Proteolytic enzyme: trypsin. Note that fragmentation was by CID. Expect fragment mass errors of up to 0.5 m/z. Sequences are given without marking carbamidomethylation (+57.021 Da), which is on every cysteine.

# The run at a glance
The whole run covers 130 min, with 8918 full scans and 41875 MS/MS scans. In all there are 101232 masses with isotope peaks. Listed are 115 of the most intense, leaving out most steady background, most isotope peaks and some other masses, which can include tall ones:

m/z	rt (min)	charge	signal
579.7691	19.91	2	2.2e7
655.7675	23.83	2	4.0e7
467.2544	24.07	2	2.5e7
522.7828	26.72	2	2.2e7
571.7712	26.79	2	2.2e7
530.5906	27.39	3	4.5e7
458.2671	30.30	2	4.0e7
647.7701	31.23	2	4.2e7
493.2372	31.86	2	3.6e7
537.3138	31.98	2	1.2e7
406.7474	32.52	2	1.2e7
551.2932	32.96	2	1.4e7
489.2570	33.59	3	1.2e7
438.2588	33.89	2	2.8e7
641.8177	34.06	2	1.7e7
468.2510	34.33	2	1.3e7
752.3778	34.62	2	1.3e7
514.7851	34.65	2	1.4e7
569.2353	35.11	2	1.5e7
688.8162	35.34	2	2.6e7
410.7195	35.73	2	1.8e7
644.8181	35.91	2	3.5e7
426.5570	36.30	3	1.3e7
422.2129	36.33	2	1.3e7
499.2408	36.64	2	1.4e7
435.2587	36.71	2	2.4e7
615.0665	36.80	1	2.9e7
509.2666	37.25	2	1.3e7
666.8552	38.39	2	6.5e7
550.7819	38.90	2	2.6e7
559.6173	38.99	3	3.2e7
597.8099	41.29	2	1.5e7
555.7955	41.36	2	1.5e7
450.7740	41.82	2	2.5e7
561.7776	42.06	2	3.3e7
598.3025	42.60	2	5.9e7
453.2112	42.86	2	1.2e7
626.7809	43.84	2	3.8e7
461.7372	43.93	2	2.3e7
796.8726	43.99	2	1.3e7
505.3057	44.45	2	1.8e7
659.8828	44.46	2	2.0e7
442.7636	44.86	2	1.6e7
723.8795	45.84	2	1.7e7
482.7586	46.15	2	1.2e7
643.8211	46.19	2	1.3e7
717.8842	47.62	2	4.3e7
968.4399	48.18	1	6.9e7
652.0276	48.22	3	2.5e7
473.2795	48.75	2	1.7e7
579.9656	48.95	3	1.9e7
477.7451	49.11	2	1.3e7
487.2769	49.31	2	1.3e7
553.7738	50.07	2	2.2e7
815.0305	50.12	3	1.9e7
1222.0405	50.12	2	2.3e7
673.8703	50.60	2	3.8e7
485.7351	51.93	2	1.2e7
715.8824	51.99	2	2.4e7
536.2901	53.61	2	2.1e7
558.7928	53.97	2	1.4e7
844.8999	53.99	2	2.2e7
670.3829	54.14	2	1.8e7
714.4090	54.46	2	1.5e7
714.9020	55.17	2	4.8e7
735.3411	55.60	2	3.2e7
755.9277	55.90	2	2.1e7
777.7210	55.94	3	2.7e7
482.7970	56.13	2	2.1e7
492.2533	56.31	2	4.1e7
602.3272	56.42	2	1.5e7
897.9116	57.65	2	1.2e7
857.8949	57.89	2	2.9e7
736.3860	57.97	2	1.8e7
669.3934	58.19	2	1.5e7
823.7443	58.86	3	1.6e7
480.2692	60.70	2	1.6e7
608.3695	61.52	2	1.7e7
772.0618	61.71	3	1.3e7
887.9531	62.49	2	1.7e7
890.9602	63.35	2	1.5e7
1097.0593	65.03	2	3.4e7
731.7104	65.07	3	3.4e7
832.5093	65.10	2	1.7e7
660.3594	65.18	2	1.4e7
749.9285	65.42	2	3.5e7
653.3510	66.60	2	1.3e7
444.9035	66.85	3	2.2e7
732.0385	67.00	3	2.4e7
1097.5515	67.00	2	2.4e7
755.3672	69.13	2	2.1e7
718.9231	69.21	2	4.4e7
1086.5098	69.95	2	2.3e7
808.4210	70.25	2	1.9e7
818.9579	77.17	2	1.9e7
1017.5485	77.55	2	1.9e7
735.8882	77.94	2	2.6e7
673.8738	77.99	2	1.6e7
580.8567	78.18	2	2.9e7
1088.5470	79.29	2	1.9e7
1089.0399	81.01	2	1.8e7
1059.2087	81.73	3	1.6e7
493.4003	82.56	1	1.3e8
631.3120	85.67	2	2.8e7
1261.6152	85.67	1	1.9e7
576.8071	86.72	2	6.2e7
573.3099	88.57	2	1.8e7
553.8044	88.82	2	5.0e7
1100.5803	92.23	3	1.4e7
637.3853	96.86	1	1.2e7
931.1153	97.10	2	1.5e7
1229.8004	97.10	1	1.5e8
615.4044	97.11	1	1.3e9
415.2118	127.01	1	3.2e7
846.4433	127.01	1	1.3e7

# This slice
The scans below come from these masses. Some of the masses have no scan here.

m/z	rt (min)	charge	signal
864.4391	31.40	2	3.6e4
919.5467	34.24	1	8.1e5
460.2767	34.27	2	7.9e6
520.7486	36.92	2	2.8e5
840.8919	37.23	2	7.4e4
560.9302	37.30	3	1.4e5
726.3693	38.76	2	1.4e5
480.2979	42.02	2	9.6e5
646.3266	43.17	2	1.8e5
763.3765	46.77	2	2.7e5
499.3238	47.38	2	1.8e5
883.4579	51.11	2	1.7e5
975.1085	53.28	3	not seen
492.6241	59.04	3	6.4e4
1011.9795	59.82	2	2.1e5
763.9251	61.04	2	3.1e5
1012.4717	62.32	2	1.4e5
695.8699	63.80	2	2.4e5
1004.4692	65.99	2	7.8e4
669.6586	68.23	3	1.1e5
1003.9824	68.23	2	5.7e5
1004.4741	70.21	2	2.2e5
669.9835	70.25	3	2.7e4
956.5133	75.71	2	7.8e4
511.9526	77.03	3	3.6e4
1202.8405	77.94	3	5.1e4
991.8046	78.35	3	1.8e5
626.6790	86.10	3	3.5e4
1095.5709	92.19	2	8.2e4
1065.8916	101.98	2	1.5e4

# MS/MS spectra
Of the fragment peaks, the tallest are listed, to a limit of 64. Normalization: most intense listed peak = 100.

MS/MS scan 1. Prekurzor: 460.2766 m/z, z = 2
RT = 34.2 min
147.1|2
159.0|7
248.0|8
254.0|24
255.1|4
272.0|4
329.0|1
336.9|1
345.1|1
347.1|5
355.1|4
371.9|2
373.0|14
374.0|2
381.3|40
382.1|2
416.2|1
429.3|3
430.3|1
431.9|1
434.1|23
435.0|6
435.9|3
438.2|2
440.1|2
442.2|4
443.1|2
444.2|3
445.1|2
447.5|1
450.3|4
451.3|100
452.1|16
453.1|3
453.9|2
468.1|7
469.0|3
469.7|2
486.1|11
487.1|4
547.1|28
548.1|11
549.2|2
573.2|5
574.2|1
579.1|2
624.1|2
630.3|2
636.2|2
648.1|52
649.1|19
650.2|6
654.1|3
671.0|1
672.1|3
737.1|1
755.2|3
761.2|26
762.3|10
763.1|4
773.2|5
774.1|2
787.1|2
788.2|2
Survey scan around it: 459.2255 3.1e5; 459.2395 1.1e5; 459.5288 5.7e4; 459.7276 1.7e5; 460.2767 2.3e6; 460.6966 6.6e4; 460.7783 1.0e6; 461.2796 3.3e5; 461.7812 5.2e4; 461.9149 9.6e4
Candidates:
#1 GTITLSVTK | very strong, 99%
Fragment assignments:
147.1|2 y1
159.0|7 b2
248.0|8 y2
254.0|24 b3-H2O
255.1|4 ?
272.0|4 b3
329.0|1 ?
336.9|1 ?
345.1|1 ?
347.1|5 y3
355.1|4 b4-H2O
371.9|2 ?
373.0|14 b4
374.0|2 b4 isotope
381.3|40 y7++
382.1|2 ?
416.2|1 ?
429.3|3 ?
430.3|1 ?
431.9|1 ?
434.1|23 y4
435.0|6 y4 isotope
435.9|3 ?
438.2|2 ?
440.1|2 ?
442.2|4 ?
443.1|2 ?
444.2|3 ?
445.1|2 ?
447.5|1 ?
450.3|4 ?
451.3|100 precursor-H2O++
452.1|16 ?
453.1|3 ?
453.9|2 ?
468.1|7 b5-H2O
469.0|3 ?
469.7|2 ?
486.1|11 b5
487.1|4 b5 isotope
547.1|28 y5
548.1|11 y5 isotope
549.2|2 ?
573.2|5 b6
574.2|1 b6 isotope
579.1|2 ?
624.1|2 ?
630.3|2 ?
636.2|2 ?
648.1|52 y6
649.1|19 y6 isotope
650.2|6 ?
654.1|3 ?
671.0|1 ?
672.1|3 b7
737.1|1 ?
755.2|3 b8-H2O
761.2|26 y7
762.3|10 y7 isotope
763.1|4 ?
773.2|5 b8
774.1|2 b8 isotope
787.1|2 ?
788.2|2 ?

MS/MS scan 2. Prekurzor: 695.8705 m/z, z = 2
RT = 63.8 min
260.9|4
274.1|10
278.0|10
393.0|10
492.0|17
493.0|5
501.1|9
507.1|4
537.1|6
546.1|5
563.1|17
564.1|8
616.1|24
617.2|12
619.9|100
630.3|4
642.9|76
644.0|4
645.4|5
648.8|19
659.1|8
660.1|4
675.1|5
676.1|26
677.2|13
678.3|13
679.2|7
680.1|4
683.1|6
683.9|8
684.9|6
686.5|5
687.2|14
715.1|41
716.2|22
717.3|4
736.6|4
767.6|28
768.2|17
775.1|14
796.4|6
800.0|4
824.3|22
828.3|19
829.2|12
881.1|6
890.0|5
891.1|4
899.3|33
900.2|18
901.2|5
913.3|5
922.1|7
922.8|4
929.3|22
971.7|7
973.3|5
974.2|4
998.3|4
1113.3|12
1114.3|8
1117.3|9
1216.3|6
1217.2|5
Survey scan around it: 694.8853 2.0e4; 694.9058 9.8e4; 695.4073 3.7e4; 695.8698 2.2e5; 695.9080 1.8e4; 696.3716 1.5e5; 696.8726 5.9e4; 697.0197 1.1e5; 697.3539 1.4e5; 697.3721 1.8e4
Candidates:
#1 NYDVAIVDNLVR | very strong, 99%
Fragment assignments:
260.9|4 b2-NH3
274.1|10 y2
278.0|10 b2
393.0|10 b3
492.0|17 b4
493.0|5 b4 isotope
501.1|9 y4
507.1|4 ?
537.1|6 ?
546.1|5 b5-NH3
563.1|17 b5
564.1|8 b5 isotope
616.1|24 y5
617.2|12 y5 isotope
619.9|100 ?
630.3|4 ?
642.9|76 ?
644.0|4 ?
645.4|5 ?
648.8|19 ?
659.1|8 b6-NH3
660.1|4 ?
675.1|5 ?
676.1|26 b6
677.2|13 b6 isotope
678.3|13 ?
679.2|7 ?
680.1|4 ?
683.1|6 ?
683.9|8 ?
684.9|6 ?
686.5|5 ?
687.2|14 ?
715.1|41 y6
716.2|22 y6 isotope
717.3|4 ?
736.6|4 ?
767.6|28 ?
768.2|17 ?
775.1|14 b7
796.4|6 ?
800.0|4 ?
824.3|22 ?
828.3|19 y7
829.2|12 y7 isotope
881.1|6 ?
890.0|5 b8
891.1|4 ?
899.3|33 y8
900.2|18 y8 isotope
901.2|5 ?
913.3|5 ?
922.1|7 ?
922.8|4 ?
929.3|22 ?
971.7|7 ?
973.3|5 ?
974.2|4 ?
998.3|4 y9
1113.3|12 y10
1114.3|8 y10 isotope
1117.3|9 b10
1216.3|6 b11
1217.2|5 b11 isotope

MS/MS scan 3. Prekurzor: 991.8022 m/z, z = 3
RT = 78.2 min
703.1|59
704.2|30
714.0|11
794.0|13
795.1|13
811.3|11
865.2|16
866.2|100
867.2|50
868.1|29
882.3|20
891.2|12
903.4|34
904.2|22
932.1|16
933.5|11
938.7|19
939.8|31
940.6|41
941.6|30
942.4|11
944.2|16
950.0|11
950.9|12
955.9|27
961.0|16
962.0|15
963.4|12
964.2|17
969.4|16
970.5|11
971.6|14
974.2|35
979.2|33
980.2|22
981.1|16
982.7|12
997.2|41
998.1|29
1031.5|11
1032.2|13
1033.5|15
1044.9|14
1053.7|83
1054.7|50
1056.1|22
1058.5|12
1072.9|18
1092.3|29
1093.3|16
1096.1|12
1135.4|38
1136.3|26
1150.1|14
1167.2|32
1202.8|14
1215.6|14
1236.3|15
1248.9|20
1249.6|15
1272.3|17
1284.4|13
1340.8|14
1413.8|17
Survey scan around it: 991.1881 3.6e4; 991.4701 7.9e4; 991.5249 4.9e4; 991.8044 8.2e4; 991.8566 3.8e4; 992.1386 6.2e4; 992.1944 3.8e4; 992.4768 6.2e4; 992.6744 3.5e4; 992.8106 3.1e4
Candidates:
#1 WNYDGSSTGQAPGEDSEVILYPQAIFK as its M+1 isotope | strong, 85%
Fragment assignments:
703.1|59 y6
704.2|30 y6 isotope
714.0|11 ?
794.0|13 ?
795.1|13 ?
811.3|11 ?
865.2|16 ?
866.2|100 y7
867.2|50 y7 isotope
868.1|29 ?
882.3|20 ?
891.2|12 b17++
903.4|34 y16++
904.2|22 ?
932.1|16 ?
933.5|11 ?
938.7|19 y17++
939.8|31 ?
940.6|41 b18++
941.6|30 ?
942.4|11 ?
944.2|16 ?
950.0|11 b9-H2O
950.9|12 ?
955.9|27 ?
961.0|16 ?
962.0|15 ?
963.4|12 ?
964.2|17 ?
969.4|16 ?
970.5|11 ?
971.6|14 ?
974.2|35 ?
979.2|33 y8
980.2|22 y8 isotope
981.1|16 ?
982.7|12 ?
997.2|41 b19++
998.1|29 ?
1031.5|11 y19++
1032.2|13 ?
1033.5|15 ?
1044.9|14 ?
1053.7|83 b20++
1054.7|50 ?
1056.1|22 ?
1058.5|12 ?
1072.9|18 ?
1092.3|29 y9
1093.3|16 y9 isotope
1096.1|12 b10
1135.4|38 b21++
1136.3|26 ?
1150.1|14 ?
1167.2|32 b11
1202.8|14 ?
1215.6|14 ?
1236.3|15 ?
1248.9|20 ?
1249.6|15 ?
1272.3|17 ?
1284.4|13 ?
1340.8|14 ?
1413.8|17 ?

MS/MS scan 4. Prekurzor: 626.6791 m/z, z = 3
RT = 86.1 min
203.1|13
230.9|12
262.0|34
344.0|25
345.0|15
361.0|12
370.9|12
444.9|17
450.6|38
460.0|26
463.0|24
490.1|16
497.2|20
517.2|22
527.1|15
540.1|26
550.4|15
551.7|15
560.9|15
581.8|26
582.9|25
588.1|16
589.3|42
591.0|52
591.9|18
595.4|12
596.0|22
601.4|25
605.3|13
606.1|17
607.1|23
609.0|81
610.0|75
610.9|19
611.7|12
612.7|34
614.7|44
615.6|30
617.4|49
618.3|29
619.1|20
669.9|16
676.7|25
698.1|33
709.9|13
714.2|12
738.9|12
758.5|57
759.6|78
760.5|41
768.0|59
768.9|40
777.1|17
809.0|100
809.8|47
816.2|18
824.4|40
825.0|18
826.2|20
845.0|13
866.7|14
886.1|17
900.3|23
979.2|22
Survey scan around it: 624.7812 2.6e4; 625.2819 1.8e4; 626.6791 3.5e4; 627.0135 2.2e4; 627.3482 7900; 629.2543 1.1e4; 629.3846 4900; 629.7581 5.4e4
Candidates:
#1 MVIPVGTFFQGLQVVDK | very strong, 99%
Fragment assignments:
203.1|13 ?
230.9|12 b2
262.0|34 y2
344.0|25 b3
345.0|15 ?
361.0|12 y3
370.9|12 ?
444.9|17 ?
450.6|38 ?
460.0|26 y4
463.0|24 ?
490.1|16 ?
497.2|20 ?
517.2|22 y9++
527.1|15 ?
540.1|26 b5
550.4|15 ?
551.7|15 b10-H2O++
560.9|15 b10++
581.8|26 ?
582.9|25 ?
588.1|16 y5
589.3|42 b11++
591.0|52 y10++
591.9|18 ?
595.4|12 ?
596.0|22 ?
601.4|25 ?
605.3|13 ?
606.1|17 ?
607.1|23 ?
609.0|81 ?
610.0|75 ?
610.9|19 ?
611.7|12 ?
612.7|34 ?
614.7|44 ?
615.6|30 ?
617.4|49 ?
618.3|29 ?
619.1|20 ?
669.9|16 y12++
676.7|25 ?
698.1|33 b7
709.9|13 b13++
714.2|12 ?
738.9|12 ?
758.5|57 y7
759.6|78 b14++
760.5|41 ?
768.0|59 y14++
768.9|40 ?
777.1|17 ?
809.0|100 b15++
809.8|47 ?
816.2|18 ?
824.4|40 y15++
825.0|18 ?
826.2|20 ?
845.0|13 ?
866.7|14 ?
886.1|17 y8
900.3|23 ?
979.2|22 ?

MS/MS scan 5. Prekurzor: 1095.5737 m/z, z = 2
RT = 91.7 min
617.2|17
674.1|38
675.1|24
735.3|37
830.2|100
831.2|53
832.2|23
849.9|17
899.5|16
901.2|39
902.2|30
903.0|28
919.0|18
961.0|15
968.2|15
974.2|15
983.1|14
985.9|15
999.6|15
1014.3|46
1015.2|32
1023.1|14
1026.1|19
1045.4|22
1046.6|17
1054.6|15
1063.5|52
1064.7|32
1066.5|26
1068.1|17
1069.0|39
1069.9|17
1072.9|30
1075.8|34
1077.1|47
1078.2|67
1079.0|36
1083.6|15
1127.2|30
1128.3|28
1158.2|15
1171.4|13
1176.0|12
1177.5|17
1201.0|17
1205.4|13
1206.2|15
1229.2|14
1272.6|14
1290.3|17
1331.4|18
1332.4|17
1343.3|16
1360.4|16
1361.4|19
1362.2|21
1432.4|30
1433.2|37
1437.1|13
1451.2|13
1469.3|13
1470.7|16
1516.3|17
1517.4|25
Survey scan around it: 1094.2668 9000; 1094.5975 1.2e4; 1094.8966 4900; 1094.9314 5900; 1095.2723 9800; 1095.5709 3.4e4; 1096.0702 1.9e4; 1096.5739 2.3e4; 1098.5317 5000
Candidates:
#1 IADEDTITGFLLAGVGDVDIR | moderate, 70%
Fragment assignments:
617.2|17 y5
674.1|38 y6
675.1|24 ?
735.3|37 ?
830.2|100 y8
831.2|53 y8 isotope
832.2|23 ?
849.9|17 ?
899.5|16 ?
901.2|39 y9
902.2|30 ?
903.0|28 ?
919.0|18 ?
961.0|15 ?
968.2|15 ?
974.2|15 ?
983.1|14 ?
985.9|15 ?
999.6|15 ?
1014.3|46 y10
1015.2|32 y10 isotope
1023.1|14 ?
1026.1|19 ?
1045.4|22 ?
1046.6|17 ?
1054.6|15 ?
1063.5|52 b10
1064.7|32 ?
1066.5|26 ?
1068.1|17 ?
1069.0|39 ?
1069.9|17 ?
1072.9|30 ?
1075.8|34 ?
1077.1|47 ?
1078.2|67 ?
1079.0|36 ?
1083.6|15 ?
1127.2|30 y11
1128.3|28 ?
1158.2|15 b11-H2O
1171.4|13 ?
1176.0|12 ?
1177.5|17 ?
1201.0|17 ?
1205.4|13 ?
1206.2|15 ?
1229.2|14 ?
1272.6|14 ?
1290.3|17 ?
1331.4|18 y13
1332.4|17 y13 isotope
1343.3|16 ?
1360.4|16 b13
1361.4|19 ?
1362.2|21 ?
1432.4|30 y14
1433.2|37 ?
1437.1|13 ?
1451.2|13 ?
1469.3|13 ?
1470.7|16 ?
1516.3|17 ?
1517.4|25 ?

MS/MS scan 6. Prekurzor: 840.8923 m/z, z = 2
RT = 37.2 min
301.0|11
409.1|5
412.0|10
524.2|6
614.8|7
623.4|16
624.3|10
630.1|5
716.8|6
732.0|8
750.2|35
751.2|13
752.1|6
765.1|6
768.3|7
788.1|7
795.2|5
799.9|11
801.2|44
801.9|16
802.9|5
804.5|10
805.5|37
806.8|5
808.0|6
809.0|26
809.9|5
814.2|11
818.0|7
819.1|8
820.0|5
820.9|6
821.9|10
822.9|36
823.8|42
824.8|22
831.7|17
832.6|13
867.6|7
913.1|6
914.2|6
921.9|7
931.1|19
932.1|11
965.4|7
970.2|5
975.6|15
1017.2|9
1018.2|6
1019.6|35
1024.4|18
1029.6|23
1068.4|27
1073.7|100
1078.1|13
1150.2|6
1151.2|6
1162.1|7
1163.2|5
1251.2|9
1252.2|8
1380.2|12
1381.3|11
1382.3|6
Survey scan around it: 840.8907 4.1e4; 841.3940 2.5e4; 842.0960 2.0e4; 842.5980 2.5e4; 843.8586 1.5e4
Candidates:
#1 HYETGETLPEDVYK | very strong, 99%
Fragment assignments:
301.0|11 b2
409.1|5 y3
412.0|10 b3-H2O
524.2|6 y4
614.8|7 ?
623.4|16 ?
624.3|10 ?
630.1|5 ?
716.8|6 ?
732.0|8 ?
750.2|35 y6
751.2|13 y6 isotope
752.1|6 ?
765.1|6 ?
768.3|7 ?
788.1|7 ?
795.2|5 ?
799.9|11 ?
801.2|44 ?
801.9|16 ?
802.9|5 ?
804.5|10 ?
805.5|37 ?
806.8|5 ?
808.0|6 ?
809.0|26 ?
809.9|5 ?
814.2|11 ?
818.0|7 b7
819.1|8 ?
820.0|5 ?
820.9|6 ?
821.9|10 ?
822.9|36 ?
823.8|42 ?
824.8|22 ?
831.7|17 precursor-H2O++
832.6|13 ?
867.6|7 ?
913.1|6 b8-H2O
914.2|6 ?
921.9|7 ?
931.1|19 b8
932.1|11 b8 isotope
965.4|7 ?
970.2|5 ?
975.6|15 ?
1017.2|9 ?
1018.2|6 ?
1019.6|35 ?
1024.4|18 ?
1029.6|23 ?
1068.4|27 ?
1073.7|100 ?
1078.1|13 ?
1150.2|6 ?
1151.2|6 ?
1162.1|7 ?
1163.2|5 ?
1251.2|9 y11
1252.2|8 y11 isotope
1380.2|12 y12
1381.3|11 y12 isotope
1382.3|6 ?

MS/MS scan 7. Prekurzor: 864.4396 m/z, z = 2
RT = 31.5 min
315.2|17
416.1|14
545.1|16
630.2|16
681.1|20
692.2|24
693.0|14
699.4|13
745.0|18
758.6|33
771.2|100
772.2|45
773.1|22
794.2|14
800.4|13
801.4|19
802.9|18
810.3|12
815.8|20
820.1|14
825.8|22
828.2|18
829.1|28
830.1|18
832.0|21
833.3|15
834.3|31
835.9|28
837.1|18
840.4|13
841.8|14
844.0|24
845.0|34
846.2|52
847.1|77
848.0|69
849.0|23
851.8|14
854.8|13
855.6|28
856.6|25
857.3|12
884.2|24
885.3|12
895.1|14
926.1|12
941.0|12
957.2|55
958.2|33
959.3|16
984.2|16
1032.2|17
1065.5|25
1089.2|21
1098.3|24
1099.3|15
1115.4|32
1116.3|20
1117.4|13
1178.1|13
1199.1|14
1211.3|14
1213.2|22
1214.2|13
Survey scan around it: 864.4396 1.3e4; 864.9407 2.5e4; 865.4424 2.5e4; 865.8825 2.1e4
Candidates:
#1 KVASEDDVIPEETPAK | very strong, 99%
Fragment assignments:
315.2|17 ?
416.1|14 y4
545.1|16 y5
630.2|16 b6
681.1|20 ?
692.2|24 ?
693.0|14 ?
699.4|13 ?
745.0|18 b7
758.6|33 ?
771.2|100 y7
772.2|45 y7 isotope
773.1|22 ?
794.2|14 ?
800.4|13 y15++
801.4|19 ?
802.9|18 ?
810.3|12 ?
815.8|20 ?
820.1|14 ?
825.8|22 ?
828.2|18 ?
829.1|28 ?
830.1|18 ?
832.0|21 ?
833.3|15 ?
834.3|31 ?
835.9|28 ?
837.1|18 ?
840.4|13 ?
841.8|14 ?
844.0|24 ?
845.0|34 ?
846.2|52 ?
847.1|77 ?
848.0|69 ?
849.0|23 ?
851.8|14 ?
854.8|13 ?
855.6|28 ?
856.6|25 ?
857.3|12 ?
884.2|24 y8
885.3|12 y8 isotope
895.1|14 ?
926.1|12 ?
941.0|12 ?
957.2|55 b9
958.2|33 b9 isotope
959.3|16 ?
984.2|16 ?
1032.2|17 ?
1065.5|25 ?
1089.2|21 ?
1098.3|24 y10
1099.3|15 y10 isotope
1115.4|32 ?
1116.3|20 ?
1117.4|13 ?
1178.1|13 ?
1199.1|14 ?
1211.3|14 ?
1213.2|22 ?
1214.2|13 ?

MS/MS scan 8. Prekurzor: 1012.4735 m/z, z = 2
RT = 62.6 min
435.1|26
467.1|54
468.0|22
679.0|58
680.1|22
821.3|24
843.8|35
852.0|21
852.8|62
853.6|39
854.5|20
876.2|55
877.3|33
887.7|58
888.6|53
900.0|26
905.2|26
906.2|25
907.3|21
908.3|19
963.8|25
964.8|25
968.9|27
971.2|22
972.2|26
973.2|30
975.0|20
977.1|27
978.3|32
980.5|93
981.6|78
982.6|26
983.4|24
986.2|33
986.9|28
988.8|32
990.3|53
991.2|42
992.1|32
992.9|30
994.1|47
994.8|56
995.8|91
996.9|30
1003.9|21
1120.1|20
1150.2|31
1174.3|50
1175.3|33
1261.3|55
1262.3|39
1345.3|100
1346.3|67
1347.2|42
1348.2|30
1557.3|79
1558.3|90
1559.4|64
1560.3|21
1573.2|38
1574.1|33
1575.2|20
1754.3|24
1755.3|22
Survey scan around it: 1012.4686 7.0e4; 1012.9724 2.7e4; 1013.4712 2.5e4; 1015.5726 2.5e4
Candidates: no confident match

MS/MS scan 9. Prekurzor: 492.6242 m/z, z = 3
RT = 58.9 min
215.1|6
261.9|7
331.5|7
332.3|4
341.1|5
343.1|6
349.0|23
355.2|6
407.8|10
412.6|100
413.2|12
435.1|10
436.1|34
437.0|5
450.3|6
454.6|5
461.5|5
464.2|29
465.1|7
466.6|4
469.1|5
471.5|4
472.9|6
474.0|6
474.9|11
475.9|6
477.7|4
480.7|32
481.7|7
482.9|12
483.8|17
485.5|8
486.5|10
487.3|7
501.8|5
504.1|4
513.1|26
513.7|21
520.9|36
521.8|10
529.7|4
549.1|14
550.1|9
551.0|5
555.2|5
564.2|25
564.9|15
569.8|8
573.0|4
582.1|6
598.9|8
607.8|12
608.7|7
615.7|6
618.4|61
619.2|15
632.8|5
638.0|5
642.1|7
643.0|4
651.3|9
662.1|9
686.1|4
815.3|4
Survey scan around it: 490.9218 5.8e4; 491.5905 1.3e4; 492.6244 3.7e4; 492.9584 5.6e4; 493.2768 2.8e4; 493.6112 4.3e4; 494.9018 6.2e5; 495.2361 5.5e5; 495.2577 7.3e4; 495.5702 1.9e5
Candidates:
#1 KSGPFLAIIISSSR | very strong, 98%
Fragment assignments:
215.1|6 ?
261.9|7 y2
331.5|7 ?
332.3|4 ?
341.1|5 ?
343.1|6 ?
349.0|23 y3
355.2|6 ?
407.8|10 b8++
412.6|100 ?
413.2|12 ?
435.1|10 ?
436.1|34 y4
437.0|5 y4 isotope
450.3|6 ?
454.6|5 ?
461.5|5 ?
464.2|29 b9++
465.1|7 ?
466.6|4 ?
469.1|5 ?
471.5|4 ?
472.9|6 ?
474.0|6 ?
474.9|11 ?
475.9|6 ?
477.7|4 ?
480.7|32 y9++
481.7|7 ?
482.9|12 ?
483.8|17 ?
485.5|8 ?
486.5|10 precursor-H2O+++
487.3|7 ?
501.8|5 ?
504.1|4 ?
513.1|26 ?
513.7|21 ?
520.9|36 b10++
521.8|10 ?
529.7|4 ?
549.1|14 y5
550.1|9 ?
551.0|5 ?
555.2|5 ?
564.2|25 b11++
564.9|15 ?
569.8|8 ?
573.0|4 ?
582.1|6 ?
598.9|8 ?
607.8|12 b12++
608.7|7 ?
615.7|6 ?
618.4|61 ?
619.2|15 ?
632.8|5 ?
638.0|5 ?
642.1|7 ?
643.0|4 ?
651.3|9 b13++
662.1|9 y6
686.1|4 ?
815.3|4 ?

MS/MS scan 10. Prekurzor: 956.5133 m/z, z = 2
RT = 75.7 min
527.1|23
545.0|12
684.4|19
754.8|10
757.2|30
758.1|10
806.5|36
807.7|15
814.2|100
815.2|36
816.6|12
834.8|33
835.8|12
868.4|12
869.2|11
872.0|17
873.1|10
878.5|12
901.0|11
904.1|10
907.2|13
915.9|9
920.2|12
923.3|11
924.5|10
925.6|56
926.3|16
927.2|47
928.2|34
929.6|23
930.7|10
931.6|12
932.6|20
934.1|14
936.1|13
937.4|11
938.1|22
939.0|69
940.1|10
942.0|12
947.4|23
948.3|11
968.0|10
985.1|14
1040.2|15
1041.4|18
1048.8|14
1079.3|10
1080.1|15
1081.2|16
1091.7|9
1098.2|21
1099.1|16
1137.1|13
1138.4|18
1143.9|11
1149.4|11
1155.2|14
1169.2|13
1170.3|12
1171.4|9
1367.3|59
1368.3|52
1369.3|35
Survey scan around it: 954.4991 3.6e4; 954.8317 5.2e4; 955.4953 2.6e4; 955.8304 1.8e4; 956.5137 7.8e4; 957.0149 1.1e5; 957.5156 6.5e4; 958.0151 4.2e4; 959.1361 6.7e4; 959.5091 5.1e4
Candidates:
#1 VGSGPFPTEILGPSGDLLR | very strong, 99%
Fragment assignments:
527.1|23 ?
545.0|12 b6
684.4|19 ?
754.8|10 ?
757.2|30 y7
758.1|10 y7 isotope
806.5|36 y15++
807.7|15 ?
814.2|100 y8
815.2|36 y8 isotope
816.6|12 ?
834.8|33 y16++
835.8|12 ?
868.4|12 ?
869.2|11 ?
872.0|17 b9
873.1|10 b9 isotope
878.5|12 ?
901.0|11 ?
904.1|10 ?
907.2|13 ?
915.9|9 ?
920.2|12 ?
923.3|11 ?
924.5|10 ?
925.6|56 ?
926.3|16 ?
927.2|47 y9
928.2|34 y9 isotope
929.6|23 ?
930.7|10 ?
931.6|12 ?
932.6|20 ?
934.1|14 ?
936.1|13 ?
937.4|11 ?
938.1|22 ?
939.0|69 ?
940.1|10 ?
942.0|12 ?
947.4|23 precursor-H2O++
948.3|11 ?
968.0|10 ?
985.1|14 b10
1040.2|15 y10
1041.4|18 ?
1048.8|14 ?
1079.3|10 ?
1080.1|15 ?
1081.2|16 ?
1091.7|9 ?
1098.2|21 b11
1099.1|16 b11 isotope
1137.1|13 ?
1138.4|18 ?
1143.9|11 ?
1149.4|11 ?
1155.2|14 b12
1169.2|13 y11
1170.3|12 y11 isotope
1171.4|9 ?
1367.3|59 y13
1368.3|52 y13 isotope
1369.3|35 ?

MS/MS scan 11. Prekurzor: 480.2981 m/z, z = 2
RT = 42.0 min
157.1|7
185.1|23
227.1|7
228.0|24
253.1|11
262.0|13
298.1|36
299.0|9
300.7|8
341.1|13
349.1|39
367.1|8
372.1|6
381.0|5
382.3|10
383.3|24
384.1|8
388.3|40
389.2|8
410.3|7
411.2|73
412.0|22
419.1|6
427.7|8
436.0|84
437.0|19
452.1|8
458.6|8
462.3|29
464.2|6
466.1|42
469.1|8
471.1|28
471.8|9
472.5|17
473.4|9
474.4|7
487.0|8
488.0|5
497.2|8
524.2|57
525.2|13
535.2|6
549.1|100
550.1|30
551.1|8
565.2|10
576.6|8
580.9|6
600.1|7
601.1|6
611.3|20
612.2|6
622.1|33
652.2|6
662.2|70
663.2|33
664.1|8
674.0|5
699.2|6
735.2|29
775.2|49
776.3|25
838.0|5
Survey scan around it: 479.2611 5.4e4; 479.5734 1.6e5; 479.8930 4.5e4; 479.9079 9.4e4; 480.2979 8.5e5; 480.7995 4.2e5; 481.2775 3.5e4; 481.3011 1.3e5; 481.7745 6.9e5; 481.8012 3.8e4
Compared with scan 9, the neutral mass is about 516.27 Da lighter. Recurring here: scan 9's y2, y3, y4, y5 and y6.
Candidates:
#1 LAIIISSSR | very strong, 99%
Fragment assignments:
157.1|7 ?
185.1|23 b2
227.1|7 ?
228.0|24 ?
253.1|11 ?
262.0|13 y2
298.1|36 b3
299.0|9 ?
300.7|8 ?
341.1|13 ?
349.1|39 y3
367.1|8 ?
372.1|6 ?
381.0|5 ?
382.3|10 ?
383.3|24 ?
384.1|8 ?
388.3|40 y7++
389.2|8 ?
410.3|7 ?
411.2|73 b4
412.0|22 b4 isotope
419.1|6 y4-NH3
427.7|8 ?
436.0|84 y4
437.0|19 y4 isotope
452.1|8 ?
458.6|8 ?
462.3|29 ?
464.2|6 ?
466.1|42 ?
469.1|8 ?
471.1|28 precursor-H2O++
471.8|9 ?
472.5|17 ?
473.4|9 ?
474.4|7 ?
487.0|8 ?
488.0|5 ?
497.2|8 ?
524.2|57 b5
525.2|13 b5 isotope
535.2|6 ?
549.1|100 y5
550.1|30 y5 isotope
551.1|8 ?
565.2|10 ?
576.6|8 ?
580.9|6 ?
600.1|7 ?
601.1|6 ?
611.3|20 b6
612.2|6 b6 isotope
622.1|33 ?
652.2|6 ?
662.2|70 y6
663.2|33 y6 isotope
664.1|8 ?
674.0|5 ?
699.2|6 ?
735.2|29 ?
775.2|49 y7
776.3|25 y7 isotope
838.0|5 ?

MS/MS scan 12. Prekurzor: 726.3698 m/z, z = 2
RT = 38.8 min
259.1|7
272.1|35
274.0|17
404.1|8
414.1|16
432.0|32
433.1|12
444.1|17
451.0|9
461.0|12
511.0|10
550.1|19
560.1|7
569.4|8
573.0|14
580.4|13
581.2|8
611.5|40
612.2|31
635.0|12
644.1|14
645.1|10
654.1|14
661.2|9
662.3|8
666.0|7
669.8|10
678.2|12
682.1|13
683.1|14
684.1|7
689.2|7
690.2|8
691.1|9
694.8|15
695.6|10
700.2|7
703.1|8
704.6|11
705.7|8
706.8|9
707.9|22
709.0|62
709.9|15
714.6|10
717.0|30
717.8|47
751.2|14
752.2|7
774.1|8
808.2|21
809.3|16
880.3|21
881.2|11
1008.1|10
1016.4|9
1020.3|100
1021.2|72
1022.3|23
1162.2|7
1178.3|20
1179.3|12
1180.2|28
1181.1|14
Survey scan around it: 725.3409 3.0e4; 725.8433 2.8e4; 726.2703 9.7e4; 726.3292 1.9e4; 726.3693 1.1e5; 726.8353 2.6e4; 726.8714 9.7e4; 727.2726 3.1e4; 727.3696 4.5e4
Candidates:
#1 ICGTPDGPPITAPR | very strong, 99%
Fragment assignments:
259.1|7 ?
272.1|35 y2
274.0|17 b2
404.1|8 a4
414.1|16 b4-H2O
432.0|32 b4
433.1|12 b4 isotope
444.1|17 y4
451.0|9 ?
461.0|12 ?
511.0|10 b5-H2O
550.1|19 ?
560.1|7 ?
569.4|8 ?
573.0|14 ?
580.4|13 ?
581.2|8 ?
611.5|40 ?
612.2|31 ?
635.0|12 ?
644.1|14 b6
645.1|10 ?
654.1|14 y6
661.2|9 ?
662.3|8 ?
666.0|7 ?
669.8|10 y13++
678.2|12 ?
682.1|13 ?
683.1|14 b7-H2O
684.1|7 b7-H2O isotope
689.2|7 ?
690.2|8 ?
691.1|9 ?
694.8|15 ?
695.6|10 ?
700.2|7 ?
703.1|8 ?
704.6|11 ?
705.7|8 ?
706.8|9 ?
707.9|22 ?
709.0|62 ?
709.9|15 ?
714.6|10 ?
717.0|30 precursor-H2O++
717.8|47 ?
751.2|14 y7
752.2|7 y7 isotope
774.1|8 ?
808.2|21 y8
809.3|16 ?
880.3|21 ?
881.2|11 ?
1008.1|10 b10
1016.4|9 ?
1020.3|100 y10
1021.2|72 y10 isotope
1022.3|23 ?
1162.2|7 b12-H2O
1178.3|20 y12
1179.3|12 y12 isotope
1180.2|28 b12
1181.1|14 b12 isotope

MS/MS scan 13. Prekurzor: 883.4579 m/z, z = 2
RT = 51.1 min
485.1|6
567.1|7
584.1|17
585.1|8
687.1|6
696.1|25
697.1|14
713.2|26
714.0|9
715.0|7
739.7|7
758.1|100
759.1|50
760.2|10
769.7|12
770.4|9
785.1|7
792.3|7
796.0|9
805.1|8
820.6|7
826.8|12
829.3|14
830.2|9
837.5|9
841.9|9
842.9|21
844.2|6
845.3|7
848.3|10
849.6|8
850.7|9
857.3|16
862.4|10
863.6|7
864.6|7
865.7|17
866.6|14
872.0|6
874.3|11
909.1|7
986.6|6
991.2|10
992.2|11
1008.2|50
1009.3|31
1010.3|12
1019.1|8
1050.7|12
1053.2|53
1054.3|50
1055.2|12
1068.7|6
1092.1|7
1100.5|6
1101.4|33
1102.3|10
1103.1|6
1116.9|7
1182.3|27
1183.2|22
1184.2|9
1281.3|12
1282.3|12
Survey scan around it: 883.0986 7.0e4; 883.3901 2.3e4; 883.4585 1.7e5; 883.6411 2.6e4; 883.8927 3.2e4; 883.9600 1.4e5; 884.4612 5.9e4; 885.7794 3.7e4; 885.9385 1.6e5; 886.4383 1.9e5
Candidates:
#1 NISGLVEPVVPENENR | strong, 90%
Fragment assignments:
485.1|6 b5
567.1|7 b6-NH3
584.1|17 b6
585.1|8 b6 isotope
687.1|6 ?
696.1|25 b7-NH3
697.1|14 b7-NH3 isotope
713.2|26 b7
714.0|9 b7 isotope
715.0|7 ?
739.7|7 ?
758.1|100 y6
759.1|50 y6 isotope
760.2|10 ?
769.7|12 y14++
770.4|9 ?
785.1|7 ?
792.3|7 b8-H2O
796.0|9 ?
805.1|8 ?
820.6|7 ?
826.8|12 ?
829.3|14 ?
830.2|9 ?
837.5|9 ?
841.9|9 ?
842.9|21 ?
844.2|6 ?
845.3|7 ?
848.3|10 ?
849.6|8 ?
850.7|9 ?
857.3|16 y7
862.4|10 ?
863.6|7 ?
864.6|7 ?
865.7|17 ?
866.6|14 ?
872.0|6 ?
874.3|11 precursor-H2O++
909.1|7 b9
986.6|6 ?
991.2|10 b10-NH3
992.2|11 ?
1008.2|50 b10
1009.3|31 b10 isotope
1010.3|12 ?
1019.1|8 ?
1050.7|12 ?
1053.2|53 y9
1054.3|50 ?
1055.2|12 ?
1068.7|6 ?
1092.1|7 ?
1100.5|6 ?
1101.4|33 ?
1102.3|10 ?
1103.1|6 ?
1116.9|7 ?
1182.3|27 y10
1183.2|22 y10 isotope
1184.2|9 ?
1281.3|12 y11
1282.3|12 y11 isotope

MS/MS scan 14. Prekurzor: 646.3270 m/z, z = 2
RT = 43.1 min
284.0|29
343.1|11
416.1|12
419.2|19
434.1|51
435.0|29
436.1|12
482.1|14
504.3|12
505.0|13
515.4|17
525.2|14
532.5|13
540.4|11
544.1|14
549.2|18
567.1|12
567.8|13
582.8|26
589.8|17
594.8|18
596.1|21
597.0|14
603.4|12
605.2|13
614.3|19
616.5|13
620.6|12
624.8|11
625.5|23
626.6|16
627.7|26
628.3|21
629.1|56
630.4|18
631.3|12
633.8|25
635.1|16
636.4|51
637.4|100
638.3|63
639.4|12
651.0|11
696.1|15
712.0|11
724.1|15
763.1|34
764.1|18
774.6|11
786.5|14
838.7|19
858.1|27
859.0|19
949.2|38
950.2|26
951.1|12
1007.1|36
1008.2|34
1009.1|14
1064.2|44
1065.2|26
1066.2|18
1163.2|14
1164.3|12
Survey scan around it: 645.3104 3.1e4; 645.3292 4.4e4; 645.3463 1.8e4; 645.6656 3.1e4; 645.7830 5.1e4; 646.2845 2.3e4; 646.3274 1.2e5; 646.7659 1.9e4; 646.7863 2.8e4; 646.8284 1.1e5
Candidates:
#1 KVDWLTDQMR | moderate, 70%
Fragment assignments:
284.0|29 ?
343.1|11 b3
416.1|12 ?
419.2|19 ?
434.1|51 y3
435.0|29 ?
436.1|12 ?
482.1|14 ?
504.3|12 ?
505.0|13 ?
515.4|17 ?
525.2|14 ?
532.5|13 y8++
540.4|11 ?
544.1|14 ?
549.2|18 y4
567.1|12 ?
567.8|13 ?
582.8|26 ?
589.8|17 ?
594.8|18 ?
596.1|21 ?
597.0|14 ?
603.4|12 ?
605.2|13 ?
614.3|19 ?
616.5|13 ?
620.6|12 ?
624.8|11 ?
625.5|23 ?
626.6|16 ?
627.7|26 ?
628.3|21 ?
629.1|56 ?
630.4|18 ?
631.3|12 ?
633.8|25 ?
635.1|16 ?
636.4|51 ?
637.4|100 precursor-H2O++
638.3|63 ?
639.4|12 ?
651.0|11 ?
696.1|15 ?
712.0|11 ?
724.1|15 ?
763.1|34 y6
764.1|18 y6 isotope
774.6|11 ?
786.5|14 ?
838.7|19 ?
858.1|27 b7
859.0|19 b7 isotope
949.2|38 y7
950.2|26 y7 isotope
951.1|12 ?
1007.1|36 ?
1008.2|34 ?
1009.1|14 ?
1064.2|44 y8
1065.2|26 y8 isotope
1066.2|18 ?
1163.2|14 y9
1164.3|12 y9 isotope

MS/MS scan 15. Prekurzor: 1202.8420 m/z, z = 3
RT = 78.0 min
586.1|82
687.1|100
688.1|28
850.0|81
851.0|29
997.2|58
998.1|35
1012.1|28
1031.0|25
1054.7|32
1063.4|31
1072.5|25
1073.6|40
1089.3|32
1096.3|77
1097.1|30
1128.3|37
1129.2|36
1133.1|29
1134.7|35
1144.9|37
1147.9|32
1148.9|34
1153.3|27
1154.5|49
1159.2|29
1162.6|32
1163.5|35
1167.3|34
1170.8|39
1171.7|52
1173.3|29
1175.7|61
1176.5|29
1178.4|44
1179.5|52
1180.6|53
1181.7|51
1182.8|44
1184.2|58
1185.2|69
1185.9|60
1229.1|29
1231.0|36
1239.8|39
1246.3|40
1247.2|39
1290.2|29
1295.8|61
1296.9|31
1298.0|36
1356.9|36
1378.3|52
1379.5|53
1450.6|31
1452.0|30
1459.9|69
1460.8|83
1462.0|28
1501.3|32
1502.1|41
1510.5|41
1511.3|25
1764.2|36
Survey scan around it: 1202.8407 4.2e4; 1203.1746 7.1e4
Candidates:
#1 DWPGTGSFYGNYDSGGECGVAAQTMFYTPAENR as its M+1 isotope | strong, 90%
Fragment assignments:
586.1|82 y5
687.1|100 y6
688.1|28 y6 isotope
850.0|81 y7
851.0|29 y7 isotope
997.2|58 y8
998.1|35 y8 isotope
1012.1|28 ?
1031.0|25 ?
1054.7|32 ?
1063.4|31 ?
1072.5|25 ?
1073.6|40 y20++
1089.3|32 b21++
1096.3|77 ?
1097.1|30 ?
1128.3|37 y9
1129.2|36 ?
1133.1|29 ?
1134.7|35 ?
1144.9|37 ?
1147.9|32 ?
1148.9|34 ?
1153.3|27 ?
1154.5|49 ?
1159.2|29 ?
1162.6|32 ?
1163.5|35 ?
1167.3|34 ?
1170.8|39 ?
1171.7|52 ?
1173.3|29 ?
1175.7|61 ?
1176.5|29 ?
1178.4|44 ?
1179.5|52 ?
1180.6|53 ?
1181.7|51 ?
1182.8|44 ?
1184.2|58 ?
1185.2|69 ?
1185.9|60 ?
1229.1|29 y10
1231.0|36 ?
1239.8|39 b24++
1246.3|40 ?
1247.2|39 ?
1290.2|29 ?
1295.8|61 ?
1296.9|31 ?
1298.0|36 y24++
1356.9|36 ?
1378.3|52 b26++
1379.5|53 y25++
1450.6|31 ?
1452.0|30 ?
1459.9|69 b27++
1460.8|83 ?
1462.0|28 ?
1501.3|32 ?
1502.1|41 ?
1510.5|41 b28++
1511.3|25 ?
1764.2|36 ?

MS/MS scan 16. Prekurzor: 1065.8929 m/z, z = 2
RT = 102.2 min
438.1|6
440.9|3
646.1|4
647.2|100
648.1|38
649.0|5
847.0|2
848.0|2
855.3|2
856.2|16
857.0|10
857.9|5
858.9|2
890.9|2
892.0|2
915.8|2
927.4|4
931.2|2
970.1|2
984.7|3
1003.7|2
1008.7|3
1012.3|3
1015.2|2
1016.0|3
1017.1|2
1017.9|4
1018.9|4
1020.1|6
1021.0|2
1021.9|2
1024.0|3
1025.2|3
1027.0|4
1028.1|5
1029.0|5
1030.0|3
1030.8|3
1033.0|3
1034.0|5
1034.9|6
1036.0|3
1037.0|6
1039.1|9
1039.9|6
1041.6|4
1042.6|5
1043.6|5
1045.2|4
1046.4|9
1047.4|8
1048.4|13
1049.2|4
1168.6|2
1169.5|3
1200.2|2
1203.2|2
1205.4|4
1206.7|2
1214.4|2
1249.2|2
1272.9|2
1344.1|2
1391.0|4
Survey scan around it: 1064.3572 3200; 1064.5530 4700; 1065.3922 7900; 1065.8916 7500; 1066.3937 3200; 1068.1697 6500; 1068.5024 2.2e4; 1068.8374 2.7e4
Candidates: not identified

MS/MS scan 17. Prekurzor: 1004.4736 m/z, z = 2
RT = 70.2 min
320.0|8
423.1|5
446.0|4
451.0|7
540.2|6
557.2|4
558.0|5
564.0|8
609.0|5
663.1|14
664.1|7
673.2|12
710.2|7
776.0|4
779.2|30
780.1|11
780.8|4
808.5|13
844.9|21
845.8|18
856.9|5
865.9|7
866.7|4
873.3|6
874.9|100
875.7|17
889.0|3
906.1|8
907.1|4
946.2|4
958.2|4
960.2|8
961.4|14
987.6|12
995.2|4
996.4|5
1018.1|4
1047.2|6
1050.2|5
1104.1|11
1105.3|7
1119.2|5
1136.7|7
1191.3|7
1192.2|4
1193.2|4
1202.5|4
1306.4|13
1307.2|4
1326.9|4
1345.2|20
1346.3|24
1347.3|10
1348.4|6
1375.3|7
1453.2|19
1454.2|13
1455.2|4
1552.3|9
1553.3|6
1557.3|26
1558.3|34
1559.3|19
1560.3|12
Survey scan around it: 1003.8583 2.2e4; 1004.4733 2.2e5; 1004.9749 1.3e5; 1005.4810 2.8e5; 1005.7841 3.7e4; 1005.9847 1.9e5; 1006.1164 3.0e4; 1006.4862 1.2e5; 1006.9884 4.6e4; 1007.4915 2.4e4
Candidates:
#1 YGVMPDPETLEIVN[+0.9840]CAAK | strong, 95%
Fragment assignments:
320.0|8 ?
423.1|5 ?
446.0|4 ?
451.0|7 b4
540.2|6 ?
557.2|4 ?
558.0|5 ?
564.0|8 y5
609.0|5 ?
663.1|14 y6 or b6
664.1|7 ?
673.2|12 y12++
710.2|7 ?
776.0|4 y7
779.2|30 y14++
780.1|11 ?
780.8|4 ?
808.5|13 ?
844.9|21 y15++
845.8|18 ?
856.9|5 ?
865.9|7 ?
866.7|4 ?
873.3|6 ?
874.9|100 ?
875.7|17 ?
889.0|3 b8
906.1|8 ?
907.1|4 ?
946.2|4 ?
958.2|4 ?
960.2|8 ?
961.4|14 ?
987.6|12 ?
995.2|4 precursor-H2O++
996.4|5 ?
1018.1|4 y9
1047.2|6 ?
1050.2|5 ?
1104.1|11 ?
1105.3|7 ?
1119.2|5 y10
1136.7|7 ?
1191.3|7 ?
1192.2|4 ?
1193.2|4 ?
1202.5|4 ?
1306.4|13 ?
1307.2|4 ?
1326.9|4 ?
1345.2|20 y12 or b12
1346.3|24 ?
1347.3|10 ?
1348.4|6 ?
1375.3|7 ?
1453.2|19 ?
1454.2|13 ?
1455.2|4 ?
1552.3|9 ?
1553.3|6 ?
1557.3|26 y14
1558.3|34 ?
1559.3|19 ?
1560.3|12 ?

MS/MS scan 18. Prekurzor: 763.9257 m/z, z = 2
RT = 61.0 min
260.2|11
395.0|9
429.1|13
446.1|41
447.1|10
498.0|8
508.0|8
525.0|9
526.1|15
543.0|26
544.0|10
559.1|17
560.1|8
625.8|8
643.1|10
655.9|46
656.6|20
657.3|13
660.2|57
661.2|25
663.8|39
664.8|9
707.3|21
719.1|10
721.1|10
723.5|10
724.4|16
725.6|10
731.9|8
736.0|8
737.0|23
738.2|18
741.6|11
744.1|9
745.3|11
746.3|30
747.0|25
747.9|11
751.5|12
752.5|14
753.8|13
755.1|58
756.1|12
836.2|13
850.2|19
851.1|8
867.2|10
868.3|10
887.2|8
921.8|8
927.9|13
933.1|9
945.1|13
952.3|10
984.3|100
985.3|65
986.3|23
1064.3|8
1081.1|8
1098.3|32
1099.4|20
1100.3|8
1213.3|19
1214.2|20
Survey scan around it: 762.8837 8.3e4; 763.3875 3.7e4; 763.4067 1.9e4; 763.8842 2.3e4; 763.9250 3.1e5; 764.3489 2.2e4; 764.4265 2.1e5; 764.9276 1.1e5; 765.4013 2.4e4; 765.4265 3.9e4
Candidates:
#1 LSIDNPNITIGELK | very strong, 99%
Fragment assignments:
260.2|11 ?
395.0|9 ?
429.1|13 b4
446.1|41 y4
447.1|10 y4 isotope
498.0|8 ?
508.0|8 ?
525.0|9 b5-H2O
526.1|15 b5-NH3
543.0|26 b5
544.0|10 b5 isotope
559.1|17 y5
560.1|8 y5 isotope
625.8|8 ?
643.1|10 y6-NH3
655.9|46 ?
656.6|20 ?
657.3|13 ?
660.2|57 y6
661.2|25 y6 isotope
663.8|39 y12++
664.8|9 ?
707.3|21 y13++
719.1|10 ?
721.1|10 ?
723.5|10 ?
724.4|16 ?
725.6|10 ?
731.9|8 ?
736.0|8 ?
737.0|23 b7-NH3
738.2|18 ?
741.6|11 ?
744.1|9 ?
745.3|11 ?
746.3|30 ?
747.0|25 ?
747.9|11 ?
751.5|12 ?
752.5|14 ?
753.8|13 ?
755.1|58 precursor-H2O++
756.1|12 ?
836.2|13 ?
850.2|19 b8-NH3
851.1|8 b8-NH3 isotope
867.2|10 b8
868.3|10 ?
887.2|8 y8
921.8|8 ?
927.9|13 ?
933.1|9 ?
945.1|13 ?
952.3|10 ?
984.3|100 y9
985.3|65 y9 isotope
986.3|23 ?
1064.3|8 b10-NH3
1081.1|8 ?
1098.3|32 y10
1099.4|20 y10 isotope
1100.3|8 ?
1213.3|19 ?
1214.2|20 ?

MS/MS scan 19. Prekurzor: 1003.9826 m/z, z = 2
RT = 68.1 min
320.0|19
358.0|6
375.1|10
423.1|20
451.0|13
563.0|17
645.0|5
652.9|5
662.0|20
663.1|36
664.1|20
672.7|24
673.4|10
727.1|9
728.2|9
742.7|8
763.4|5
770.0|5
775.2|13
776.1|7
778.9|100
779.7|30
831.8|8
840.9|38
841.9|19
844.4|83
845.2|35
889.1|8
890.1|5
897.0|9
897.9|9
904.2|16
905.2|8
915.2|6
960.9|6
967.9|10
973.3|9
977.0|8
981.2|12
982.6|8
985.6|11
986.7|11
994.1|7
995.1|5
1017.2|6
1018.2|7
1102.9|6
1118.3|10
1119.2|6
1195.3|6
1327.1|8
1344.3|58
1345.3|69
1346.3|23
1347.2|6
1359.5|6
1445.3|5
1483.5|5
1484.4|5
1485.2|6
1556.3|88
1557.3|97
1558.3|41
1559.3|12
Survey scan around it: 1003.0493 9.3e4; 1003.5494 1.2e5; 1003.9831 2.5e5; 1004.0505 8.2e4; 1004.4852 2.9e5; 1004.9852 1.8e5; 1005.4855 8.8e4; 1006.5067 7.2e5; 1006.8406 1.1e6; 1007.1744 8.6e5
Compared with scan 17, the neutral mass is about 0.98 Da lighter. Recurring here: that scan's b4, b8, y12++ and y14++.
Candidates:
#1 YGVMPDPETLEIVNCAAK | very strong, 99%
Fragment assignments:
320.0|19 b3
358.0|6 ?
375.1|10 ?
423.1|20 a4
451.0|13 b4
563.0|17 y5
645.0|5 ?
652.9|5 ?
662.0|20 y6
663.1|36 b6
664.1|20 b6 isotope
672.7|24 y12++
673.4|10 ?
727.1|9 ?
728.2|9 ?
742.7|8 ?
763.4|5 ?
770.0|5 ?
775.2|13 y7
776.1|7 y7 isotope
778.9|100 y14++
779.7|30 ?
831.8|8 ?
840.9|38 ?
841.9|19 ?
844.4|83 y15++
845.2|35 ?
889.1|8 b8
890.1|5 b8 isotope
897.0|9 ?
897.9|9 ?
904.2|16 y8
905.2|8 y8 isotope
915.2|6 ?
960.9|6 ?
967.9|10 ?
973.3|9 ?
977.0|8 ?
981.2|12 ?
982.6|8 ?
985.6|11 ?
986.7|11 ?
994.1|7 ?
995.1|5 ?
1017.2|6 y9
1018.2|7 ?
1102.9|6 ?
1118.3|10 y10
1119.2|6 y10 isotope
1195.3|6 ?
1327.1|8 ?
1344.3|58 y12
1345.3|69 b12
1346.3|23 b12 isotope
1347.2|6 ?
1359.5|6 ?
1445.3|5 ?
1483.5|5 ?
1484.4|5 ?
1485.2|6 ?
1556.3|88 y14
1557.3|97 ?
1558.3|41 ?
1559.3|12 ?

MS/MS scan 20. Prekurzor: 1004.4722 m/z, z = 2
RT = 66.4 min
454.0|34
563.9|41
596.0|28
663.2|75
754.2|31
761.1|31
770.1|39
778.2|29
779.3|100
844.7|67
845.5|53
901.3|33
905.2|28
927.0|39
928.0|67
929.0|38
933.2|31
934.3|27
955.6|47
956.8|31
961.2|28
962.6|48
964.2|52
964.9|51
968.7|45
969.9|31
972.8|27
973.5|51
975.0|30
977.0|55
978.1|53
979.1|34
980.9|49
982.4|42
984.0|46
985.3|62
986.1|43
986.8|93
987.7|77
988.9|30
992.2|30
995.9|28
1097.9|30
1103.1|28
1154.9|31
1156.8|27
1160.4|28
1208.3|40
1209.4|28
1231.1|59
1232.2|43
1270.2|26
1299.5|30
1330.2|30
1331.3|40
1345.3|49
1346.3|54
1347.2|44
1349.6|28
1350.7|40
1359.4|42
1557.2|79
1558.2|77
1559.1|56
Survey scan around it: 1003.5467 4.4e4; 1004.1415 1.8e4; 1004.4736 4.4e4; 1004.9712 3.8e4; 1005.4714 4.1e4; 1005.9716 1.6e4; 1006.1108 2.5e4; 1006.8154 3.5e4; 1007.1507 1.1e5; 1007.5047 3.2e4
Candidates:
#1 YGVMPDPETLEIVN[+0.9840]CAAK | weak, 40%
Fragment assignments:
454.0|34 ?
563.9|41 y5
596.0|28 ?
663.2|75 y6 or b6
754.2|31 ?
761.1|31 ?
770.1|39 ?
778.2|29 ?
779.3|100 y14++
844.7|67 y15++
845.5|53 ?
901.3|33 ?
905.2|28 y8
927.0|39 ?
928.0|67 ?
929.0|38 ?
933.2|31 ?
934.3|27 ?
955.6|47 ?
956.8|31 ?
961.2|28 ?
962.6|48 ?
964.2|52 ?
964.9|51 ?
968.7|45 ?
969.9|31 ?
972.8|27 ?
973.5|51 ?
975.0|30 ?
977.0|55 ?
978.1|53 ?
979.1|34 ?
980.9|49 ?
982.4|42 ?
984.0|46 ?
985.3|62 ?
986.1|43 ?
986.8|93 ?
987.7|77 ?
988.9|30 ?
992.2|30 ?
995.9|28 ?
1097.9|30 ?
1103.1|28 ?
1154.9|31 ?
1156.8|27 ?
1160.4|28 ?
1208.3|40 ?
1209.4|28 ?
1231.1|59 ?
1232.2|43 ?
1270.2|26 ?
1299.5|30 ?
1330.2|30 ?
1331.3|40 ?
1345.3|49 y12 or b12
1346.3|54 ?
1347.2|44 ?
1349.6|28 ?
1350.7|40 ?
1359.4|42 ?
1557.2|79 ?
1558.2|77 ?
1559.1|56 ?

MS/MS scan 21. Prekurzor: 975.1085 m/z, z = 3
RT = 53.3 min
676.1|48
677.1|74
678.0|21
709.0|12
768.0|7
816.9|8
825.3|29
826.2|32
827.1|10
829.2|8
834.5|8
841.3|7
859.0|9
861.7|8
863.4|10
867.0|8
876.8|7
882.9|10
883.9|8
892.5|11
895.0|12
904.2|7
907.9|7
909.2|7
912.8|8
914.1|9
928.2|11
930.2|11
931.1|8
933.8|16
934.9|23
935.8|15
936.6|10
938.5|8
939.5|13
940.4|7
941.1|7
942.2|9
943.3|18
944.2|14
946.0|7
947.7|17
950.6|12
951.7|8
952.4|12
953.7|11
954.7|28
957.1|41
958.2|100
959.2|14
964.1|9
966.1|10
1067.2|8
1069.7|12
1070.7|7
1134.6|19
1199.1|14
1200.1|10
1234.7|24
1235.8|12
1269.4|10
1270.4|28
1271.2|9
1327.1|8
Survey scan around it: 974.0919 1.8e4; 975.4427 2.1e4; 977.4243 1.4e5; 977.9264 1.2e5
Candidates:
#1 ALSIAAEEDEEDEDVHLVPNSSDDAPR | strong, 90%
Fragment assignments:
676.1|48 ?
677.1|74 ?
678.0|21 ?
709.0|12 ?
768.0|7 ?
816.9|8 ?
825.3|29 ?
826.2|32 y15++
827.1|10 ?
829.2|8 ?
834.5|8 ?
841.3|7 ?
859.0|9 ?
861.7|8 ?
863.4|10 ?
867.0|8 ?
876.8|7 ?
882.9|10 ?
883.9|8 ?
892.5|11 ?
895.0|12 ?
904.2|7 ?
907.9|7 ?
909.2|7 ?
912.8|8 ?
914.1|9 ?
928.2|11 ?
930.2|11 ?
931.1|8 ?
933.8|16 ?
934.9|23 ?
935.8|15 ?
936.6|10 ?
938.5|8 ?
939.5|13 ?
940.4|7 ?
941.1|7 ?
942.2|9 ?
943.3|18 ?
944.2|14 ?
946.0|7 ?
947.7|17 ?
950.6|12 ?
951.7|8 ?
952.4|12 ?
953.7|11 ?
954.7|28 ?
957.1|41 ?
958.2|100 y9
959.2|14 y9 isotope
964.1|9 ?
966.1|10 ?
1067.2|8 ?
1069.7|12 ?
1070.7|7 ?
1134.6|19 y20++
1199.1|14 y21++
1200.1|10 ?
1234.7|24 y22++
1235.8|12 ?
1269.4|10 ?
1270.4|28 y23++
1271.2|9 ?
1327.1|8 y24++ or b25++

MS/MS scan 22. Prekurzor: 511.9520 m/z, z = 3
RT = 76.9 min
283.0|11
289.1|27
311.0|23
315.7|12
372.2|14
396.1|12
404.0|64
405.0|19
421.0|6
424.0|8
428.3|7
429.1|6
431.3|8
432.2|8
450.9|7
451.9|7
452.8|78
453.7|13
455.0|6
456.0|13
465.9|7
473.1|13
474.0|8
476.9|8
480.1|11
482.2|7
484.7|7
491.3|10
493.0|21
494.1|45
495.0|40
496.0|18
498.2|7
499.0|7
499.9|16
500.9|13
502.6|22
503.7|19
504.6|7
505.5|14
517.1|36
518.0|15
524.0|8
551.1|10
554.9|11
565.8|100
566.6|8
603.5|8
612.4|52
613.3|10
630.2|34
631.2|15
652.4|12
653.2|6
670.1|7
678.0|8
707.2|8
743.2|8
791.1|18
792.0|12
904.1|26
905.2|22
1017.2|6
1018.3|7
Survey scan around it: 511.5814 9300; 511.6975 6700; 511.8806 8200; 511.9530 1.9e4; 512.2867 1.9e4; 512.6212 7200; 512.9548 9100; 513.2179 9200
Candidates:
#1 YFPQAAILLLDNR | very strong, 99%
Fragment assignments:
283.0|11 a2
289.1|27 y2
311.0|23 b2
315.7|12 y5++
372.2|14 y6++
396.1|12 b7++
404.0|64 y3
405.0|19 y3 isotope
421.0|6 ?
424.0|8 ?
428.3|7 ?
429.1|6 y7++
431.3|8 ?
432.2|8 ?
450.9|7 ?
451.9|7 ?
452.8|78 b8++
453.7|13 ?
455.0|6 ?
456.0|13 ?
465.9|7 ?
473.1|13 ?
474.0|8 ?
476.9|8 ?
480.1|11 ?
482.2|7 ?
484.7|7 ?
491.3|10 ?
493.0|21 ?
494.1|45 ?
495.0|40 ?
496.0|18 ?
498.2|7 ?
499.0|7 ?
499.9|16 y9++
500.9|13 ?
502.6|22 ?
503.7|19 ?
504.6|7 ?
505.5|14 ?
517.1|36 y4
518.0|15 y4 isotope
524.0|8 ?
551.1|10 ?
554.9|11 ?
565.8|100 b10++
566.6|8 ?
603.5|8 ?
612.4|52 y11++
613.3|10 ?
630.2|34 y5
631.2|15 y5 isotope
652.4|12 ?
653.2|6 ?
670.1|7 ?
678.0|8 ?
707.2|8 ?
743.2|8 y6
791.1|18 ?
792.0|12 ?
904.1|26 ?
905.2|22 ?
1017.2|6 ?
1018.3|7 ?

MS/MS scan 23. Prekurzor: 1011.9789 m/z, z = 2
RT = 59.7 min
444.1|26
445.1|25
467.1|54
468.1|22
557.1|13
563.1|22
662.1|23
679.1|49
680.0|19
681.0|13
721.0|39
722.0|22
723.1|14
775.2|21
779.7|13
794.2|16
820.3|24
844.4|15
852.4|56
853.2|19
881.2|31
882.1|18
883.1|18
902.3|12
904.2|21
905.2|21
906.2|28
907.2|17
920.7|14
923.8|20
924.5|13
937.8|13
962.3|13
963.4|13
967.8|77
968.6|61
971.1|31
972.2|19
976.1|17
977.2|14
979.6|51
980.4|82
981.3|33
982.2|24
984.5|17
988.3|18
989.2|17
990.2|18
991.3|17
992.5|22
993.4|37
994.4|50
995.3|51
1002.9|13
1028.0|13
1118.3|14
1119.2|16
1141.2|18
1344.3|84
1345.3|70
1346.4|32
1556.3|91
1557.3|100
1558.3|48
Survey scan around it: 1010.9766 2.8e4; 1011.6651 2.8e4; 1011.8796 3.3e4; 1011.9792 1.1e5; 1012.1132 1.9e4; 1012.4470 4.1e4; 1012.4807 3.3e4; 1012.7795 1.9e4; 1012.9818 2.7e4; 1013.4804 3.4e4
Against scan 19, this peptide measures about 15.99 Da heavier. Recurring here: that scan's y5, y6, y7, y8, y10, y12 and y14. Shifted by that mass, divided by the ion's charge: that scan's b4 to 467.1, b6 to 679.1, y15++ to 852.4.
Candidates:
#1 YGVM[+15.9949]PDPETLEIVNCAAK | very strong, 99%
Fragment assignments:
444.1|26 ?
445.1|25 ?
467.1|54 b4
468.1|22 b4 isotope
557.1|13 ?
563.1|22 y5
662.1|23 y6
679.1|49 b6
680.0|19 b6 isotope
681.0|13 ?
721.0|39 ?
722.0|22 ?
723.1|14 ?
775.2|21 y7
779.7|13 ?
794.2|16 ?
820.3|24 ?
844.4|15 ?
852.4|56 y15++
853.2|19 ?
881.2|31 ?
882.1|18 ?
883.1|18 ?
902.3|12 ?
904.2|21 y8
905.2|21 ?
906.2|28 ?
907.2|17 ?
920.7|14 ?
923.8|20 ?
924.5|13 ?
937.8|13 ?
962.3|13 ?
963.4|13 ?
967.8|77 ?
968.6|61 ?
971.1|31 ?
972.2|19 ?
976.1|17 ?
977.2|14 ?
979.6|51 ?
980.4|82 ?
981.3|33 ?
982.2|24 ?
984.5|17 ?
988.3|18 b9-H2O
989.2|17 ?
990.2|18 ?
991.3|17 ?
992.5|22 ?
993.4|37 ?
994.4|50 ?
995.3|51 ?
1002.9|13 precursor-H2O++
1028.0|13 ?
1118.3|14 y10
1119.2|16 b10
1141.2|18 ?
1344.3|84 y12
1345.3|70 y12 isotope
1346.4|32 ?
1556.3|91 y14
1557.3|100 y14 isotope
1558.3|48 ?

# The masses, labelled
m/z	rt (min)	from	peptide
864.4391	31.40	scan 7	KVASEDDVIPEETPAK
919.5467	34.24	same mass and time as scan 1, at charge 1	GTITLSVTK
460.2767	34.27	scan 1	GTITLSVTK
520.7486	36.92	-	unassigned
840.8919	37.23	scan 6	HYETGETLPEDVYK
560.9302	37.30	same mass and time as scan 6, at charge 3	HYETGETLPEDVYK
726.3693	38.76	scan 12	ICGTPDGPPITAPR
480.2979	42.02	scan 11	LAIIISSSR
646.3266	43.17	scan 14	KVDWLTDQMR (uncertain)
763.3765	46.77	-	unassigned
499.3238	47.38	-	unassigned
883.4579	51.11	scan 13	NISGLVEPVVPENENR
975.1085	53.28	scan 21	ALSIAAEEDEEDEDVHLVPNSSDDAPR
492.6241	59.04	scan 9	KSGPFLAIIISSSR
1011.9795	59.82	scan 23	YGVM[+15.9949]PDPETLEIVNCAAK
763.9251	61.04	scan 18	LSIDNPNITIGELK
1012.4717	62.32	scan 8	unassigned
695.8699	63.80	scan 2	NYDVAIVDNLVR
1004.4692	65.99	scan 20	YGVMPDPETLEIVN[+0.9840]CAAK (only a guess)
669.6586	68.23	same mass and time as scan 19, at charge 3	YGVMPDPETLEIVNCAAK
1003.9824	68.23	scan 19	YGVMPDPETLEIVNCAAK
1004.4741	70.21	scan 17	YGVMPDPETLEIVN[+0.9840]CAAK
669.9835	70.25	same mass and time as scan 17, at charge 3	YGVMPDPETLEIVN[+0.9840]CAAK
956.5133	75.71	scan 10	VGSGPFPTEILGPSGDLLR
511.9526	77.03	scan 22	YFPQAAILLLDNR
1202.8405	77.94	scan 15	DWPGTGSFYGNYDSGGECGVAAQTMFYTPAENR as its M+1 isotope
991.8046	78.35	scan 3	WNYDGSSTGQAPGEDSEVILYPQAIFK as its M+1 isotope
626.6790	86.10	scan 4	MVIPVGTFFQGLQVVDK
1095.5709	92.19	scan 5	IADEDTITGFLLAGVGDVDIR (uncertain)
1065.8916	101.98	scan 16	unassigned